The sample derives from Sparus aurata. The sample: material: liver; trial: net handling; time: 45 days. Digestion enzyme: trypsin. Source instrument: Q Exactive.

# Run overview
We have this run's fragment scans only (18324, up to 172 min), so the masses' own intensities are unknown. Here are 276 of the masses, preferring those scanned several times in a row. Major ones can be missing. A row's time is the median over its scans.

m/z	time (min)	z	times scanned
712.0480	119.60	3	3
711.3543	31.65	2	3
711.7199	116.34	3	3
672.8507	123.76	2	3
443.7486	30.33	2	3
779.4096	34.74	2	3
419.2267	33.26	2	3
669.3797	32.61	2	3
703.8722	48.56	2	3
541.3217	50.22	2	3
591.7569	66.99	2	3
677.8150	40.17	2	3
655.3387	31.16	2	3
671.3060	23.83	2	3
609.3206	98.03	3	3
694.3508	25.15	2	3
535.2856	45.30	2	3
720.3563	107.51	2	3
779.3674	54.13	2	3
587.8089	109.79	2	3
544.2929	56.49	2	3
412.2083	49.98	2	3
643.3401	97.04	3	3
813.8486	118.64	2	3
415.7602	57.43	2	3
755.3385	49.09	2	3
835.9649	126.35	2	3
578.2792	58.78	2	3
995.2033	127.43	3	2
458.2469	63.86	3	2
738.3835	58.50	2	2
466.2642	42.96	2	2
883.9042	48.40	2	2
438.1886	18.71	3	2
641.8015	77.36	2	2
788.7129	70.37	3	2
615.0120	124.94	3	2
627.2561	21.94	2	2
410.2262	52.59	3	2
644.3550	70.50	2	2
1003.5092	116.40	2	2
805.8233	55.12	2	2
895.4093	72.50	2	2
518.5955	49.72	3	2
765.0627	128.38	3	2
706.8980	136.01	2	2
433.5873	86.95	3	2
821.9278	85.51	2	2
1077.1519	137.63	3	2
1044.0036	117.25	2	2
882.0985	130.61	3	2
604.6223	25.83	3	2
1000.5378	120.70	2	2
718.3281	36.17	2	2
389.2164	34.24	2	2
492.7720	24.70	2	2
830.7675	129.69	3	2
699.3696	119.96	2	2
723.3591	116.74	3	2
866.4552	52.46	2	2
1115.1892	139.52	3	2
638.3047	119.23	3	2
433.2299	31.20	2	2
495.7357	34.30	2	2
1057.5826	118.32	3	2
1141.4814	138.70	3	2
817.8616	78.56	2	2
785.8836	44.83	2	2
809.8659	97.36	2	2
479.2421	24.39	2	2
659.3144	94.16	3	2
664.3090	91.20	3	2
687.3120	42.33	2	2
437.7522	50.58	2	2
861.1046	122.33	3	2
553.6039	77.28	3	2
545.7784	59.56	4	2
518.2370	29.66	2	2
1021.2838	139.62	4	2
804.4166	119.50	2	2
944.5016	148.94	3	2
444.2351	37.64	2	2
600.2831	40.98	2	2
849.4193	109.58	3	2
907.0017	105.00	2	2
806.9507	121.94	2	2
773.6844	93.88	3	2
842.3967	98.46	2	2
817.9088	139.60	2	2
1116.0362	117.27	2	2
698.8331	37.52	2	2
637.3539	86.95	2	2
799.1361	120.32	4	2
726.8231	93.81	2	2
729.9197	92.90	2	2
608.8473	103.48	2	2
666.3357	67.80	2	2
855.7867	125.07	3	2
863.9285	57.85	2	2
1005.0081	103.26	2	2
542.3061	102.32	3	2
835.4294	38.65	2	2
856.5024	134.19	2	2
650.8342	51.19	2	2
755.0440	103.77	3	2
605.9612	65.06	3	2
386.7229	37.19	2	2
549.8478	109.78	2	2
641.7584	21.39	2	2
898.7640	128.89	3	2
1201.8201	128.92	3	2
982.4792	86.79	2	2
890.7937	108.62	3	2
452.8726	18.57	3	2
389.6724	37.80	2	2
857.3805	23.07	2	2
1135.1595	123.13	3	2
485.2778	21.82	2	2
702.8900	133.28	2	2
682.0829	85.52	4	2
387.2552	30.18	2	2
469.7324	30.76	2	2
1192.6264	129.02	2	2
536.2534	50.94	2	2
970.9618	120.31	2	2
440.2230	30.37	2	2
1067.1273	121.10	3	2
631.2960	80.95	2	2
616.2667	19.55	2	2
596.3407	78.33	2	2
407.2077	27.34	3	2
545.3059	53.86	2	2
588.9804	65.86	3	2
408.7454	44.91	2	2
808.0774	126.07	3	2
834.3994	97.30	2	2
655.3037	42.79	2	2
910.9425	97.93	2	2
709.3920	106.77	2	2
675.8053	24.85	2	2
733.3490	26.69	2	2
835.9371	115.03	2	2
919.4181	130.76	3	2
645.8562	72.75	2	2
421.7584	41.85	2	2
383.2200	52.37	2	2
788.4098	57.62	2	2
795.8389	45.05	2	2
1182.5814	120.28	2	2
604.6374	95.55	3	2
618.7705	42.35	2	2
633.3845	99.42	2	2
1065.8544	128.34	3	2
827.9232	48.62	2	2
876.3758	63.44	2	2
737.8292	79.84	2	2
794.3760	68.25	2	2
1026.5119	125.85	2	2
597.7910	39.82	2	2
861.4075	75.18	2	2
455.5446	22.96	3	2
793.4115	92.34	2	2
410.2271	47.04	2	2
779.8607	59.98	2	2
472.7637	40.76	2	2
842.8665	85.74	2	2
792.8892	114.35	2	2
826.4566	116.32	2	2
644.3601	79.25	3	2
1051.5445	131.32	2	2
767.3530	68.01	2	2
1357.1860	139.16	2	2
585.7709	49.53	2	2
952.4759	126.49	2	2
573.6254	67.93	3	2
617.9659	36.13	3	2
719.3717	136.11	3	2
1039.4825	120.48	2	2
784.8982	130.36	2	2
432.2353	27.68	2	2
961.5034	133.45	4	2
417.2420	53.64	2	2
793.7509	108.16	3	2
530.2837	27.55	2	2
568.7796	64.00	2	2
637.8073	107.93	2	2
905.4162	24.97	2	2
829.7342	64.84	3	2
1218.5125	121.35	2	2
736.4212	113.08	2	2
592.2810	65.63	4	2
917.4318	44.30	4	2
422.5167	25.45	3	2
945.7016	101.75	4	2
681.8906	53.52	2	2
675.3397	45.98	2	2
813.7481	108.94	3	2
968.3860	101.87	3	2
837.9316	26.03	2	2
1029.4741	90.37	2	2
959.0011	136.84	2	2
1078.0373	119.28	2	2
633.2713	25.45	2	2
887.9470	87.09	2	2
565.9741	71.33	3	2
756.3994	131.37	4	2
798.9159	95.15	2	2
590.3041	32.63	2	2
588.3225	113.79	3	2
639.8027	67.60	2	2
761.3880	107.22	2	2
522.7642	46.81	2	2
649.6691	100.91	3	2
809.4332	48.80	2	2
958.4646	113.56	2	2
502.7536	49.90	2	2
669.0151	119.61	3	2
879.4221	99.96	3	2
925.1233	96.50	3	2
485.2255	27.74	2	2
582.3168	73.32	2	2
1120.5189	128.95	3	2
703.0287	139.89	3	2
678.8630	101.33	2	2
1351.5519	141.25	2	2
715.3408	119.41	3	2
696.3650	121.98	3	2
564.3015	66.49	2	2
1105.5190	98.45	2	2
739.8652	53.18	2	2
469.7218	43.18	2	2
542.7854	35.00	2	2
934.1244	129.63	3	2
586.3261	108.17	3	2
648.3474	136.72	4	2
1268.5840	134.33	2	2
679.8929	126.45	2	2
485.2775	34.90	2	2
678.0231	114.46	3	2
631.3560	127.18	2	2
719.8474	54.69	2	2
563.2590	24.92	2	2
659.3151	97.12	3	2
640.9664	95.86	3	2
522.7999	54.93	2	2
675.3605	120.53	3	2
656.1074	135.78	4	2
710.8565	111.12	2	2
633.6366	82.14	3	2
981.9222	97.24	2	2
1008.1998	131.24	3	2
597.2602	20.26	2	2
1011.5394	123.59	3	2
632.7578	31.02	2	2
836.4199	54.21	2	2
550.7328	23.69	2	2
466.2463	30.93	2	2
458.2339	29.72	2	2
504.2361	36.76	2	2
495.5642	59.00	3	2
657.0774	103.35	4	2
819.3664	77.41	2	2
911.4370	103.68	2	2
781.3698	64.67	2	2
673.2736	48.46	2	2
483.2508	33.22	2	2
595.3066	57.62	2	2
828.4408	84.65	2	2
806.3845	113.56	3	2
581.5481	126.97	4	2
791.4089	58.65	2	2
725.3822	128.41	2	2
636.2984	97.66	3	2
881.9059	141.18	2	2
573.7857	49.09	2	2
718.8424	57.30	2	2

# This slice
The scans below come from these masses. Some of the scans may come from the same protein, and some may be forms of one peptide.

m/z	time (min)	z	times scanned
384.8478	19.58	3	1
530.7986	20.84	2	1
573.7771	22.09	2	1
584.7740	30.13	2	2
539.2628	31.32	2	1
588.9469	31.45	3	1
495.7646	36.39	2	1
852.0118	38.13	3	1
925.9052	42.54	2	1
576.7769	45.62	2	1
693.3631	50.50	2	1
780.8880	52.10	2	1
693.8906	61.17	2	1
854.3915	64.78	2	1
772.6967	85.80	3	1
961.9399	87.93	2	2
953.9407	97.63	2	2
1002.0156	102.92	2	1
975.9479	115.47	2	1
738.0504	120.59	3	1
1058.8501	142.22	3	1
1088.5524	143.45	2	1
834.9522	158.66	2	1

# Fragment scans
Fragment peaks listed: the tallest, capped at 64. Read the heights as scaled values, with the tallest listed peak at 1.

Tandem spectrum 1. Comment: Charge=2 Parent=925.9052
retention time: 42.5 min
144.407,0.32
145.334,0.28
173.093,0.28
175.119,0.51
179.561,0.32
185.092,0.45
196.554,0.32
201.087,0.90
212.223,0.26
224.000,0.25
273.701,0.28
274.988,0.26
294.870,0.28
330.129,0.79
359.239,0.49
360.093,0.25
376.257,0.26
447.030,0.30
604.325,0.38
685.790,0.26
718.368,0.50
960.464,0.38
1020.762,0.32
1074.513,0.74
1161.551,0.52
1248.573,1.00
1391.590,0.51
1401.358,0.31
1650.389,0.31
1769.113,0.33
Likeliest peptide: AEELC(+57.02)SSNNQNNMALR
Certainty: 99%
Close rivals: none close
Annotated peaks: 175.12 is y1, 359.24 is y3, 604.33 is y5, 718.37 is y6, 960.46 is y8, 1074.51 is y9, 1161.55 is y10, 1248.57 is y11, 201.09 is b2, 330.13 is b3, 1391.59 is y12-NH3, 173.09 is a2

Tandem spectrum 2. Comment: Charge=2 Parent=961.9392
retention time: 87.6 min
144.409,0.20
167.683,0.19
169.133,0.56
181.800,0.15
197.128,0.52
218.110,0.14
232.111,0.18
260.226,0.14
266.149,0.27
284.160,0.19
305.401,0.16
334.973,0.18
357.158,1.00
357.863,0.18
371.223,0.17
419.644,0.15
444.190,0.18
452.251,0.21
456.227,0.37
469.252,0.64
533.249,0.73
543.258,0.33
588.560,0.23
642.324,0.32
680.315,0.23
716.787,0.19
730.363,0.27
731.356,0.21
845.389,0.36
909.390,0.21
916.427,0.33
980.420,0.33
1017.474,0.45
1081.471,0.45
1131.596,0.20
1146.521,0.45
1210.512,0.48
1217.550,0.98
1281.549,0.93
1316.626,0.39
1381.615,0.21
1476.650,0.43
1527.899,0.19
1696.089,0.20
Likeliest peptide: VSPVC(+57.02)VAETADNFPGGM(+15.99)R
Certainty: 98%
Close rivals: none close
Annotated peaks: 533.25 is y5, 680.32 is y6, 909.39 is y8, 980.42 is y9, 1081.47 is y10, 1210.51 is y11, 1281.55 is y12, 284.16 is b3, 543.26 is b5, 642.32 is b6, 469.25 is y5-CH4SO, 730.36 is y7-CH4SO, 845.39 is y8-CH4SO, 916.43 is y9-CH4SO, 1017.47 is y10-CH4SO, 1146.52 is y11-CH4SO, 1217.55 is y12-CH4SO, 1316.63 is y13-CH4SO, 1476.65 is y14-CH4SO, 266.15 is b3-H2O, 357.16 is int. PVC(+57.02), 444.19 is int. SPVC(+57.02), 456.23 is int. PVC(+57.02)V

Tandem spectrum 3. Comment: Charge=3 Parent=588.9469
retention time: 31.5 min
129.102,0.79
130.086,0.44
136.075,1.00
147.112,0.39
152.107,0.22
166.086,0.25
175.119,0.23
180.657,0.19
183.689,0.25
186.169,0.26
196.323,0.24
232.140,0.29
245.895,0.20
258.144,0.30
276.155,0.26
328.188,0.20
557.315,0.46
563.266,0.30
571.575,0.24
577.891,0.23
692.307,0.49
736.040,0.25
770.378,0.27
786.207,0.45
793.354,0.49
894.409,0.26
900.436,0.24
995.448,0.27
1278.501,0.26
Likeliest peptide: KHEDFLTTTEASEEK
Certainty: 99%
Close rivals: none close
Annotated peaks: 147.11 is y1, 276.16 is y2, 563.27 is y5, 692.31 is y6, 793.35 is y7, 894.41 is y8, 995.45 is y9, 770.38 is b6, 129.10 is y1-H2O, 130.09 is y1-NH3, 258.14 is y2-H2O

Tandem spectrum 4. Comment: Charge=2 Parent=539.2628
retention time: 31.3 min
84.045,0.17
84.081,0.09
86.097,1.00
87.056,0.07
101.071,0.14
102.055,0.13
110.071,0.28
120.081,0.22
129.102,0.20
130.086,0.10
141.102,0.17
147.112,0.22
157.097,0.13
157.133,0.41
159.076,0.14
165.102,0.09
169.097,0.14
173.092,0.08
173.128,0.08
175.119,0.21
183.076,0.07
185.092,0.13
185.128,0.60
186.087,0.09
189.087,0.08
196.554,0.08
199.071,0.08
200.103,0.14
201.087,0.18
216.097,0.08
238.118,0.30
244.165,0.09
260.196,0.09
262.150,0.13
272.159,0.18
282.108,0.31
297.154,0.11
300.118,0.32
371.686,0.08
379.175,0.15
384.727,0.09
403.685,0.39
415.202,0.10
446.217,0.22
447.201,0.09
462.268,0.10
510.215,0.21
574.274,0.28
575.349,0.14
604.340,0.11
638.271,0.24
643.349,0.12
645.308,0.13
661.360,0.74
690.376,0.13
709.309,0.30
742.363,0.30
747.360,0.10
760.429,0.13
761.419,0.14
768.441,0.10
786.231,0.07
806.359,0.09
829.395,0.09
Likeliest peptide: LASPAQMGM(+15.99)R
Certainty: 95%
Close rivals: none close
Annotated peaks: 175.12 is y1, 379.18 is y3, 510.22 is y4, 638.27 is y5, 709.31 is y6, 806.36 is y7, 403.69 is y7 2+, 447.20 is y8 2+, 185.13 is b2, 272.16 is b3, 446.22 is y4-CH4SO, 574.27 is y5-CH4SO, 645.31 is y6-CH4SO, 742.36 is y7-CH4SO, 371.69 is y7-CH4SO 2+, 829.40 is y8-CH4SO, 415.20 is y8-CH4SO 2+, 157.13 is a2, 244.17 is a3, 297.15 is int. PAQ, 84.05 is immonium Q-NH3, 86.10 is immonium L/I, 101.07 is immonium Q

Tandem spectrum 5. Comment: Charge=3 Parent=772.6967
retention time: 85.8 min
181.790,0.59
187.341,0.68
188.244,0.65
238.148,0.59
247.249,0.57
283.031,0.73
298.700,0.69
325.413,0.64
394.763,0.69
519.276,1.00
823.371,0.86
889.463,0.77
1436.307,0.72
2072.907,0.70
Likeliest peptide: EGHQVSNAFEGAAEELQGSEVK
Certainty: 60%
Close rivals: none close
Annotated peaks: 519.28 is y5, 889.46 is y8, 823.37 is b8

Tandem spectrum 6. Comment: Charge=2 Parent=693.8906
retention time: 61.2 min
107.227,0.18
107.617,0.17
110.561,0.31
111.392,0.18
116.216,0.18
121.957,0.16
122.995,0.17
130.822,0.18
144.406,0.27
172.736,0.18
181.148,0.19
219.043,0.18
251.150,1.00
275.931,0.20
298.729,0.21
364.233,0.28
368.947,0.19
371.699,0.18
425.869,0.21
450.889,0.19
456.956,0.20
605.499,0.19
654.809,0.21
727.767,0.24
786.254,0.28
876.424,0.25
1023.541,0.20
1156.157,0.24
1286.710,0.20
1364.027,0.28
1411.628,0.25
Likeliest peptide: IHLYSIQGNTLK
Certainty: 60%
Close rivals: none close
Annotated peaks: 1023.54 is y9, 251.15 is b2, 364.23 is b3

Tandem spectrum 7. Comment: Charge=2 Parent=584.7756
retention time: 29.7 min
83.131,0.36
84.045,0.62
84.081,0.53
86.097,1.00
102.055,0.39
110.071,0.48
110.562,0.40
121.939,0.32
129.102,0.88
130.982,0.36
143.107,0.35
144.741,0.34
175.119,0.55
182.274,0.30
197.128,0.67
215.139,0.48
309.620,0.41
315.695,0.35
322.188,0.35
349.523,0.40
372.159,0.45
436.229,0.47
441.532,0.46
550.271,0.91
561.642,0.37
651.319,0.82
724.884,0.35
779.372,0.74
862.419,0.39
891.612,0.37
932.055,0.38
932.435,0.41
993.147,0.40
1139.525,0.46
Likeliest peptide: ELM(+15.99)QTNNFR
Certainty: 99%
Close rivals: none close
Annotated peaks: 175.12 is y1, 322.19 is y2, 436.23 is y3, 550.27 is y4, 651.32 is y5, 779.37 is y6, 862.42 is y7-CH4SO, 372.16 is b3-H2O, 102.06 is a1, 215.14 is a2, 84.05 is immonium E-H2O, 86.10 is immonium L/I

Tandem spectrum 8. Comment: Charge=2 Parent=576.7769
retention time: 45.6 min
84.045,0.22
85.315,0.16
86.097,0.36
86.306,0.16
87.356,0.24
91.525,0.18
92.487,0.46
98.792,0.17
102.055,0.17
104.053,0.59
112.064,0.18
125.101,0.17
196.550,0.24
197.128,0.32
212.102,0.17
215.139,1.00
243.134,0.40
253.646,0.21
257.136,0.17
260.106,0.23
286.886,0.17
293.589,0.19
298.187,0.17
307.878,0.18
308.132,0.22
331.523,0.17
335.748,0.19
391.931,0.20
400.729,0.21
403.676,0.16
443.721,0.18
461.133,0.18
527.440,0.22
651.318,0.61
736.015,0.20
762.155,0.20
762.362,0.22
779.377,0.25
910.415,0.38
Likeliest peptide: ELMQTNNFR
Certainty: 90%
Close rivals: none close
Annotated peaks: 651.32 is y5, 779.38 is y6, 910.42 is y7, 243.13 is b2, 762.36 is y6-NH3, 102.06 is a1, 215.14 is a2, 84.05 is immonium E-H2O, 86.10 is immonium L/I, 104.05 is immonium M

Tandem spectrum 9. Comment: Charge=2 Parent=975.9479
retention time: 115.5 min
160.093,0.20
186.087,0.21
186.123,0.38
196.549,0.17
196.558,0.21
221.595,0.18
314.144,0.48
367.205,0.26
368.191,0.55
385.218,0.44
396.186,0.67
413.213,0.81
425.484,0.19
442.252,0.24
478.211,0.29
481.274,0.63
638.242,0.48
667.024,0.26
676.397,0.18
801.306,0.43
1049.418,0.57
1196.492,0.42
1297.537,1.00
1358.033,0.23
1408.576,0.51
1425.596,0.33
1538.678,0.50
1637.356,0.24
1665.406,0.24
Likeliest peptide: AGANVIQTFTFYC(+57.02)SEDK
Certainty: 99%
Close rivals: none close
Annotated peaks: 478.21 is y4, 638.24 is y5, 801.31 is y6, 1049.42 is y8, 1196.49 is y9, 1297.54 is y10, 1425.60 is y11, 1538.68 is y12, 314.14 is b4, 413.21 is b5, 1408.58 is y11-NH3, 396.19 is b5-NH3, 385.22 is a5, 186.09 is int. AN

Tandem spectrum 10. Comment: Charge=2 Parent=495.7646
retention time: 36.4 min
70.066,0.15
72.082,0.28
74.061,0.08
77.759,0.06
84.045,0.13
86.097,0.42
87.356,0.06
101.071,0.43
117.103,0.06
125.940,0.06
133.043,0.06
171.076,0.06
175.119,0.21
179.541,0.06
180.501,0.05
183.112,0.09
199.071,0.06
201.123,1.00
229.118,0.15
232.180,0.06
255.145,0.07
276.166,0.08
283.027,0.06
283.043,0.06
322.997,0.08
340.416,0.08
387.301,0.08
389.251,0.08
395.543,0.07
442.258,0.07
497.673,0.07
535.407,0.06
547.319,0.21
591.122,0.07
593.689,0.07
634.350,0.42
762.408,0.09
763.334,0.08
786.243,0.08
Likeliest peptide: DLQSGTLTR
Certainty: 99%
Close rivals: none close
Annotated peaks: 175.12 is y1, 276.17 is y2, 389.25 is y3, 547.32 is y5, 634.35 is y6, 762.41 is y7, 229.12 is b2, 201.12 is a2, 74.06 is immonium T, 84.05 is immonium Q-NH3, 86.10 is immonium L/I, 101.07 is immonium Q

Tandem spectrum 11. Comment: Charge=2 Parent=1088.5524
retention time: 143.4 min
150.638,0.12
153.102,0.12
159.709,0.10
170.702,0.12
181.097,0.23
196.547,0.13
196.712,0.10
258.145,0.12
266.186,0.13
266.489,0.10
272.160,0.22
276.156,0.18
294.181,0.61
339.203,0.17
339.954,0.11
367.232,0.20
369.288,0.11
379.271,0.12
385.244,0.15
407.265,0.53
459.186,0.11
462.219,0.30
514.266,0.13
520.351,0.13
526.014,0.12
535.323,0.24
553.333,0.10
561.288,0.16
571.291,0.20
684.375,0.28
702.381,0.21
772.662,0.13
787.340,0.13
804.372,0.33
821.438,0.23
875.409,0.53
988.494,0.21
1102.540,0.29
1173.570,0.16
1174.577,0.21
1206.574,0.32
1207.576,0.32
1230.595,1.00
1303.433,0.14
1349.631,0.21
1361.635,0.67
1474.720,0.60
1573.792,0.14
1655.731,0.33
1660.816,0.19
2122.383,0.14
Likeliest peptide: LGITMSVLMGANIANEVADEK
Certainty: 99%
Close rivals: none close
Annotated peaks: 276.16 is y2, 462.22 is y4, 561.29 is y5, 804.37 is y7, 875.41 is y8, 988.49 is y9, 1102.54 is y10, 1173.57 is y11, 1230.60 is y12, 1361.64 is y13, 1474.72 is y14, 1573.79 is y15, 1660.82 is y16, 385.24 is b4, 702.38 is b7, 258.15 is y2-H2O, 787.34 is y7-NH3, 153.10 is b2-H2O, 266.19 is b3-H2O, 367.23 is b4-H2O, 684.38 is b7-H2O, 272.16 is int. GIT, 1174.58 is y11 iso1

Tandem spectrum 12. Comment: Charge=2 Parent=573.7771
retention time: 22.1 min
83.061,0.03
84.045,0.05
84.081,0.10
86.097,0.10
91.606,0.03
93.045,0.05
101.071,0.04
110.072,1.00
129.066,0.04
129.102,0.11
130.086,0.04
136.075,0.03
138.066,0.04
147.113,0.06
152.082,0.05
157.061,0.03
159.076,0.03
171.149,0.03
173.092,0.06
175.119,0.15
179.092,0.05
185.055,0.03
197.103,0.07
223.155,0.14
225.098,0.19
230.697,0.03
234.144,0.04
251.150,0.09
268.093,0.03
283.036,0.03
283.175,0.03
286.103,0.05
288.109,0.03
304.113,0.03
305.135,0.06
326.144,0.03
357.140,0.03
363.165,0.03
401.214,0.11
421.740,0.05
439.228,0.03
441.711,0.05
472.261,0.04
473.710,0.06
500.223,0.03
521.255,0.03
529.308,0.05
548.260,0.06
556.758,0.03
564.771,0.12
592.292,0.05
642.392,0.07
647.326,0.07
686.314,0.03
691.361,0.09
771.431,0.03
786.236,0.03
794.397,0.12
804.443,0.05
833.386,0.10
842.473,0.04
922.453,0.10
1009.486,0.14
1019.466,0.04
Likeliest peptide: HSQFVNC(+57.02)VR
Certainty: 99%
Close rivals: none close
Annotated peaks: 175.12 is y1, 548.26 is y4, 647.33 is y5, 794.40 is y6, 922.45 is y7, 1009.49 is y8, 225.10 is b2, 500.22 is b4, 197.10 is a2, 564.77 is prec-H2O 2+, 363.17 is int. SQF, 84.05 is immonium Q-NH3, 101.07 is immonium Q, 110.07 is immonium H

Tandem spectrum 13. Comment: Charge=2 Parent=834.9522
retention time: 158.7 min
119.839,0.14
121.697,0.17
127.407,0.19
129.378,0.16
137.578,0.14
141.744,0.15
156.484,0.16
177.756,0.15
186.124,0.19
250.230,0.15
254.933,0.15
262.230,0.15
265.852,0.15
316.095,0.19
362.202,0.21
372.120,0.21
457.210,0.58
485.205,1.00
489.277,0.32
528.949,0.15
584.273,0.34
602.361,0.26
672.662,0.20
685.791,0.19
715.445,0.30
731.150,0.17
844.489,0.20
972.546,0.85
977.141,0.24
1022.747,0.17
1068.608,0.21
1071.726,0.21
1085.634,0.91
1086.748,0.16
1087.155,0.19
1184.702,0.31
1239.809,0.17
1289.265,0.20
Likeliest peptide: C(+39.99)IDLVIQELINTVR
Certainty: 70%
Close rivals: none close
Annotated peaks: 489.28 is y4, 602.36 is y5, 715.45 is y6, 844.49 is y7, 972.55 is y8, 1085.63 is y9, 1184.70 is y10, 372.12 is b3, 485.21 is b4, 584.27 is b5, 1068.61 is y9-NH3, 457.21 is a4

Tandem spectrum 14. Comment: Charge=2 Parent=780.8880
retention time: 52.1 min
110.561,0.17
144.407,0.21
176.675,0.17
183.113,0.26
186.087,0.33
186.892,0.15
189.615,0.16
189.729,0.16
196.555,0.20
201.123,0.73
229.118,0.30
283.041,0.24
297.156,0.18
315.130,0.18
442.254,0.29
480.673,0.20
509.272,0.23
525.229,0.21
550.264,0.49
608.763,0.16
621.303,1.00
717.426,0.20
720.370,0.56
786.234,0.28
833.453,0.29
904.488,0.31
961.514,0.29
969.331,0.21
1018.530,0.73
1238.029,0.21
Likeliest peptide: EVANEGGALVAGC(+57.02)VSK
Certainty: 99%
Close rivals: none close
Annotated peaks: 550.26 is y5, 621.30 is y6, 720.37 is y7, 833.45 is y8, 904.49 is y9, 961.51 is y10, 1018.53 is y11, 229.12 is b2, 525.23 is b5-H2O, 201.12 is a2, 186.09 is int. AN, 315.13 is int. ANE

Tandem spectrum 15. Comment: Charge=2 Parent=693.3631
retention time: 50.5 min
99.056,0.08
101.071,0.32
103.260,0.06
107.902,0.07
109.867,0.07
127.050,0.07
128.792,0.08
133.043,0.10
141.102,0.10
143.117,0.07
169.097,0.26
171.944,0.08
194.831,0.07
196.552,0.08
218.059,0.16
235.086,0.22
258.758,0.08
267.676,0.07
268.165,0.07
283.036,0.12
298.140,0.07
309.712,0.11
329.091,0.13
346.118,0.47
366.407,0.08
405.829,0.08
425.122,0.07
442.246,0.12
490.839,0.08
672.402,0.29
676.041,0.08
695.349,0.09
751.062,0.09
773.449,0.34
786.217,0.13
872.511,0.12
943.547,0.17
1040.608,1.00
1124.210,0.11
Likeliest peptide: C(+57.02)GQPAVTPLVTSR
Certainty: 99%
Close rivals: none close
Annotated peaks: 672.40 is y6, 773.45 is y7, 872.51 is y8, 943.55 is y9, 1040.61 is y10, 218.06 is b2, 346.12 is b3, 329.09 is b3-NH3, 133.04 is a1, 141.10 is int. PA-CO, 169.10 is int. PA, 268.17 is int. PAV, 101.07 is immonium Q

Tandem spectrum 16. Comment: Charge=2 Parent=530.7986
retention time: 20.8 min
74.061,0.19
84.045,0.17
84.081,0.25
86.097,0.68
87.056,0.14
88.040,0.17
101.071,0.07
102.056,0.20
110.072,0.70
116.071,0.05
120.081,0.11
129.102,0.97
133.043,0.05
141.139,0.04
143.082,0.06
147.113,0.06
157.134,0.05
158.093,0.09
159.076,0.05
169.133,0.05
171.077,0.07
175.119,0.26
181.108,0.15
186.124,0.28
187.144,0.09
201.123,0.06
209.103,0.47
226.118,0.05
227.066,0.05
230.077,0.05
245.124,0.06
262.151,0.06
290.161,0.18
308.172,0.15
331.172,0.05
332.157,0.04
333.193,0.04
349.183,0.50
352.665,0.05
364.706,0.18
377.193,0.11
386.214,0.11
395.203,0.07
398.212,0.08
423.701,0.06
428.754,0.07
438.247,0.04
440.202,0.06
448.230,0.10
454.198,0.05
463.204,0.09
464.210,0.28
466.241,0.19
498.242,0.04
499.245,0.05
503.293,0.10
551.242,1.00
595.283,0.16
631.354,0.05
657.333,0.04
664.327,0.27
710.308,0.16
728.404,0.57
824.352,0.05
Likeliest peptide: no reliable match

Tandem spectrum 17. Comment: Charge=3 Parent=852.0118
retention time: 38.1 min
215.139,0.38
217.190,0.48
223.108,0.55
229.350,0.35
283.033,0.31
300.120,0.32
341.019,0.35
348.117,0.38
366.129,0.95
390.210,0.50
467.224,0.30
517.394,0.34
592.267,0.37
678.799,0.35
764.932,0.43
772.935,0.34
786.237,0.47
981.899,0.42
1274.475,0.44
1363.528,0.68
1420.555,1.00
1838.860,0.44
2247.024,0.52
Likeliest peptide: YSDVESASSAHGGYSYGEDSDSGAR
Certainty: 60%
Close rivals: none close
Annotated peaks: 390.21 is y4, 592.27 is y6, 1363.53 is y13, 1420.56 is y14, 366.13 is b3, 981.90 is b19 2+, 348.12 is b3-H2O, 223.11 is a2

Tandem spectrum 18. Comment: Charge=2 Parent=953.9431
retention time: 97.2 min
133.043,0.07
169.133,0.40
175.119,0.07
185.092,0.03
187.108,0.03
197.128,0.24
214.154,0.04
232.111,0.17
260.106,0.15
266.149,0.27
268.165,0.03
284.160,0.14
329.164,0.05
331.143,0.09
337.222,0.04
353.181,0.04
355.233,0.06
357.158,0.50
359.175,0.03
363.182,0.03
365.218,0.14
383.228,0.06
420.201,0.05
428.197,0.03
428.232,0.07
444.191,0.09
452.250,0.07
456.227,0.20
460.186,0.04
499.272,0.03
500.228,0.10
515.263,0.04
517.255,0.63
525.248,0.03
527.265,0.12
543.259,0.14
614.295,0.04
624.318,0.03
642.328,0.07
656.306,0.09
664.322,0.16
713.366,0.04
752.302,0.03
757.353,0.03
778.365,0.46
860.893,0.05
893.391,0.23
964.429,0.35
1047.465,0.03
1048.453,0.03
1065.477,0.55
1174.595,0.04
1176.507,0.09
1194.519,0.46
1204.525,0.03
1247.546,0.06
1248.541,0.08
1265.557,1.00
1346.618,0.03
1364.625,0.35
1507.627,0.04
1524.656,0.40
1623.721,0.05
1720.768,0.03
Against scan 2, the neutral mass is about 15.99 Da lighter. Recurring here: scan 2's b3, b5 and b6. Moved by the same mass: scan 2's y5 to 517.26, y6 to 664.32, y8 to 893.39, y9 to 964.43, y10 to 1065.48.
Likeliest peptide: VSPVC(+57.02)VAETADNFPGGMR
Certainty: 99%
Close rivals: none close
Annotated peaks: 175.12 is y1, 363.18 is y3, 420.20 is y4, 517.26 is y5, 664.32 is y6, 778.37 is y7, 893.39 is y8, 964.43 is y9, 1065.48 is y10, 1194.52 is y11, 1265.56 is y12, 1364.63 is y13, 1524.66 is y14, 1623.72 is y15, 1720.77 is y16, 860.89 is y16 2+, 187.11 is b2, 284.16 is b3, 383.23 is b4, 543.26 is b5, 642.33 is b6, 713.37 is b7, 500.23 is y5-NH3, 1047.47 is y10-H2O, 1048.45 is y10-NH3, 1176.51 is y11-H2O, 1247.55 is y12-H2O, 1248.54 is y12-NH3, 1346.62 is y13-H2O, 1507.63 is y14-NH3, 266.15 is b3-H2O, 365.22 is b4-H2O, 525.25 is b5-H2O, 624.32 is b6-H2O, 355.23 is a4, 515.26 is a5, 169.13 is int. PV-CO, 185.09 is int. SP, 197.13 is int. PV, 232.11 is int. VC(+57.02)-CO, 260.11 is int. VC(+57.02), 331.14 is int. C(+57.02)VA, 357.16 is int. PVC(+57.02), 359.18 is int. VC(+57.02)V, 444.19 is int. SPVC(+57.02), 456.23 is int. PVC(+57.02)V, 460.19 is int. C(+57.02)VAE, 527.27 is int. PVC(+57.02)VA, 656.31 is int. PVC(+57.02)VAE, 133.04 is immonium C(cam)

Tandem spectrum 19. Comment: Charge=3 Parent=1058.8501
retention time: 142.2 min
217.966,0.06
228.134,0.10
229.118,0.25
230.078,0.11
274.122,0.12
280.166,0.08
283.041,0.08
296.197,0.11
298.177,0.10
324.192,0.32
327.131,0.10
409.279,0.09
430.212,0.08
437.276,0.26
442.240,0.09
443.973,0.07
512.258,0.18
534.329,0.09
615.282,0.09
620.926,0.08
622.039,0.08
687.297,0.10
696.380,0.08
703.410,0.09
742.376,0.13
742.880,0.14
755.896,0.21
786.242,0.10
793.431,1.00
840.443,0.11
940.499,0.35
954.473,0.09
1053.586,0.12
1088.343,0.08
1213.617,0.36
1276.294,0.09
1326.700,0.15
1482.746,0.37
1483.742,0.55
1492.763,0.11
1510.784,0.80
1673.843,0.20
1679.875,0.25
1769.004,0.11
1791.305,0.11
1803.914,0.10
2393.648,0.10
Likeliest peptide: IDASANDINLSMQGAYPSLC(+57.02)LFPALHAER
Certainty: 90%
Close rivals: none close
Annotated peaks: 512.26 is y4, 696.38 is y6, 793.43 is y7, 940.50 is y8, 1053.59 is y9, 1213.62 is y10, 1326.70 is y11, 1510.78 is y13, 755.90 is y13 2+, 1673.84 is y14, 229.12 is b2, 687.30 is b7, 1492.76 is y13-H2O, 228.13 is int. IN, 230.08 is int. ND, 274.12 is int. LC(+57.02), 280.17 is int. PSL-H2O, 298.18 is int. PSL

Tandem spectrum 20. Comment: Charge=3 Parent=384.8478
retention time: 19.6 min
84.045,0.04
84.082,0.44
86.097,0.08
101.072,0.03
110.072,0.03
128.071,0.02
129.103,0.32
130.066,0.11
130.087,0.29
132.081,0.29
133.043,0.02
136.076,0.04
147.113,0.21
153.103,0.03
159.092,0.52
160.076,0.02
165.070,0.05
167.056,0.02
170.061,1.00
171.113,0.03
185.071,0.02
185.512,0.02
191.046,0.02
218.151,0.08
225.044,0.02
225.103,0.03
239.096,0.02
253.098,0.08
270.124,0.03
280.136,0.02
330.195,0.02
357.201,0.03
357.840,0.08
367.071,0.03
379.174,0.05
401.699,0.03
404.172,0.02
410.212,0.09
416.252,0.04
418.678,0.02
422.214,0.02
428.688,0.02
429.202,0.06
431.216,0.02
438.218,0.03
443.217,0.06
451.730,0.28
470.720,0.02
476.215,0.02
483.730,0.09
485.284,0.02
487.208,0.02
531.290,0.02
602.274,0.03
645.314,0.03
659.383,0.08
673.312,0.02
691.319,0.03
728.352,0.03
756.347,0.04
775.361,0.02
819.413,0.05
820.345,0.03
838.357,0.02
Likeliest peptide: WM(+15.99)C(+57.02)SRPTAK
Certainty: 99%
Close rivals: none close
Annotated peaks: 147.11 is y1, 218.15 is y2, 416.25 is y4, 659.38 is y6, 330.20 is y6 2+, 819.41 is y7, 410.21 is y7 2+, 483.73 is y8 2+, 129.10 is y1-H2O, 130.09 is y1-NH3, 401.70 is y7-NH3 2+, 451.73 is y8-CH4SO 2+, 270.12 is b2-CH4SO, 379.17 is prec-NH3 3+, 404.17 is int. C(+57.02)SR, 84.08 is immonium K-NH3, 133.04 is immonium C(cam), 159.09 is immonium W

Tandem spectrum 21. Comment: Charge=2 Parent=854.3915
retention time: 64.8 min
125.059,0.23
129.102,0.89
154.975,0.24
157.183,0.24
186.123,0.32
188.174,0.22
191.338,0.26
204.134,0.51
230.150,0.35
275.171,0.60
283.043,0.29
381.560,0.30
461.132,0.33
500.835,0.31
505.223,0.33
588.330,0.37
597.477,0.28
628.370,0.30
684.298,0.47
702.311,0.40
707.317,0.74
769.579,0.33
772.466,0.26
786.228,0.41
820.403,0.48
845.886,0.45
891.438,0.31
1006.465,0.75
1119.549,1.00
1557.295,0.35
Likeliest peptide: unknown

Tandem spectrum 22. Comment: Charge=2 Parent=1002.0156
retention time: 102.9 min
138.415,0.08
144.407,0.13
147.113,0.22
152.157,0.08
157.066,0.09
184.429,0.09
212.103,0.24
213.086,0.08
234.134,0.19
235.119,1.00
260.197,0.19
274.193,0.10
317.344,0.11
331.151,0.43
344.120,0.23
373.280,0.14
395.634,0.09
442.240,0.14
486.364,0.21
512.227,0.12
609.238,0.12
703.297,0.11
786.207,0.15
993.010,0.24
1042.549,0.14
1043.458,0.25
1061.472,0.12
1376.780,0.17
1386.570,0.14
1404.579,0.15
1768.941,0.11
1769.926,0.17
Likeliest peptide: HPNYN(+0.98)GYTINNDILLIK
Certainty: 98%
Close rivals: none close
Annotated peaks: 147.11 is y1, 260.20 is y2, 373.28 is y3, 486.36 is y4, 1376.78 is y12, 235.12 is b2, 512.23 is b4, 1061.47 is b9, 1404.58 is b12, 331.15 is b3-H2O, 609.24 is b5-H2O, 1043.46 is b9-H2O, 1386.57 is b12-H2O, 993.01 is prec-H2O 2+, 212.10 is int. PN, 344.12 is int. NND

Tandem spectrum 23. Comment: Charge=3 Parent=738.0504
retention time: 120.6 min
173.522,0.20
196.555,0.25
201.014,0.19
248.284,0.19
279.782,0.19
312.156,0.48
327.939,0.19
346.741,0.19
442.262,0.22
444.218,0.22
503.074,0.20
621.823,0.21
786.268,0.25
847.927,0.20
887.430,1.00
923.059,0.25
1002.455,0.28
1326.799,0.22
Likeliest peptide: AVASLNTPLFPVDPSVC(+57.02)PAEK
Certainty: 60%
Close rivals: none close
Annotated peaks: 887.43 is y8, 444.22 is y8 2+, 1002.46 is y9, 442.26 is b5, 312.16 is int. PVD

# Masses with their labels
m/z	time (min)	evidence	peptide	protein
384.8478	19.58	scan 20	WM(+15.99)C(+57.02)SRPTAK	Epoxide hydrolase 2, cytoplasmic (A0A671Z0Y3)
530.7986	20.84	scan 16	no label	-
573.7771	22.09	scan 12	HSQFVNC(+57.02)VR	WDR1
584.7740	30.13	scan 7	ELM(+15.99)QTNNFR	GPD1
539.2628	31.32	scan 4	LASPAQMGM(+15.99)R	CTRB2
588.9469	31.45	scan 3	KHEDFLTTTEASEEK	SPTBN2
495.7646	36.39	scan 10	DLQSGTLTR	urad
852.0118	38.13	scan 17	YSDVESASSAHGGYSYGEDSDSGAR (uncertain)	ADD1, if the peptide is right
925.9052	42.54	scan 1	AEELC(+57.02)SSNNQNNMALR	PLXNB2
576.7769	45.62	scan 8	ELMQTNNFR	GPD1
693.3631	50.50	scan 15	C(+57.02)GQPAVTPLVTSR	Elastase 2 like (A0A671X6W7)
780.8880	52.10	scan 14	EVANEGGALVAGC(+57.02)VSK	a variant or close relative of Betaine--homocysteine S-methyltransferase 1-like (A0A671UZA2)
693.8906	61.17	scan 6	IHLYSIQGNTLK (uncertain)	WDR1, if the peptide is right
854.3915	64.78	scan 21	no label	-
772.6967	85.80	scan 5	EGHQVSNAFEGAAEELQGSEVK (uncertain)	Zgc:136472 (A0A671XCP7), if the peptide is right
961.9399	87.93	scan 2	VSPVC(+57.02)VAETADNFPGGM(+15.99)R	CTRB2
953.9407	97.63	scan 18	VSPVC(+57.02)VAETADNFPGGMR	CTRB2
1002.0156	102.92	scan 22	HPNYN(+0.98)GYTINNDILLIK	CTRB2
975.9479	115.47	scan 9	AGANVIQTFTFYC(+57.02)SEDK	Betaine--homocysteine S-methyltransferase 1-like (A0A671UZA2)
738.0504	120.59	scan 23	AVASLNTPLFPVDPSVC(+57.02)PAEK (uncertain)	a variant or close relative of Epoxide hydrolase 2, cytoplasmic (A0A671Z0Y3), if the peptide is right
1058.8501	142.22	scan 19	IDASANDINLSMQGAYPSLC(+57.02)LFPALHAER	Zgc:136472 (A0A671XCP7)
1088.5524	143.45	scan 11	LGITMSVLMGANIANEVADEK	GPD1
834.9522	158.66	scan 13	C(+39.99)IDLVIQELINTVR (uncertain)	Dynamin-2 (A0A671X3G6), if the peptide is right

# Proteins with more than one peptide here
- Scans 2, 4, 18 and 22: 3 peptides of chymotrypsin (CTRB2, A0A671VC77). These scans cover residues 137-181 of its 291 residues.
- Scans 7, 8 and 11: 2 peptides of Glycerol-3-phosphate dehydrogenase [NAD(+)] (GPD1, A0A671W6R1). These scans cover residues 141-161 and 180-188 of its 351 residues.
- Scans 9 and 14: 2 peptides of Betaine--homocysteine S-methyltransferase 1-like (LOC115582329, A0A671UZA2) or of its close relatives.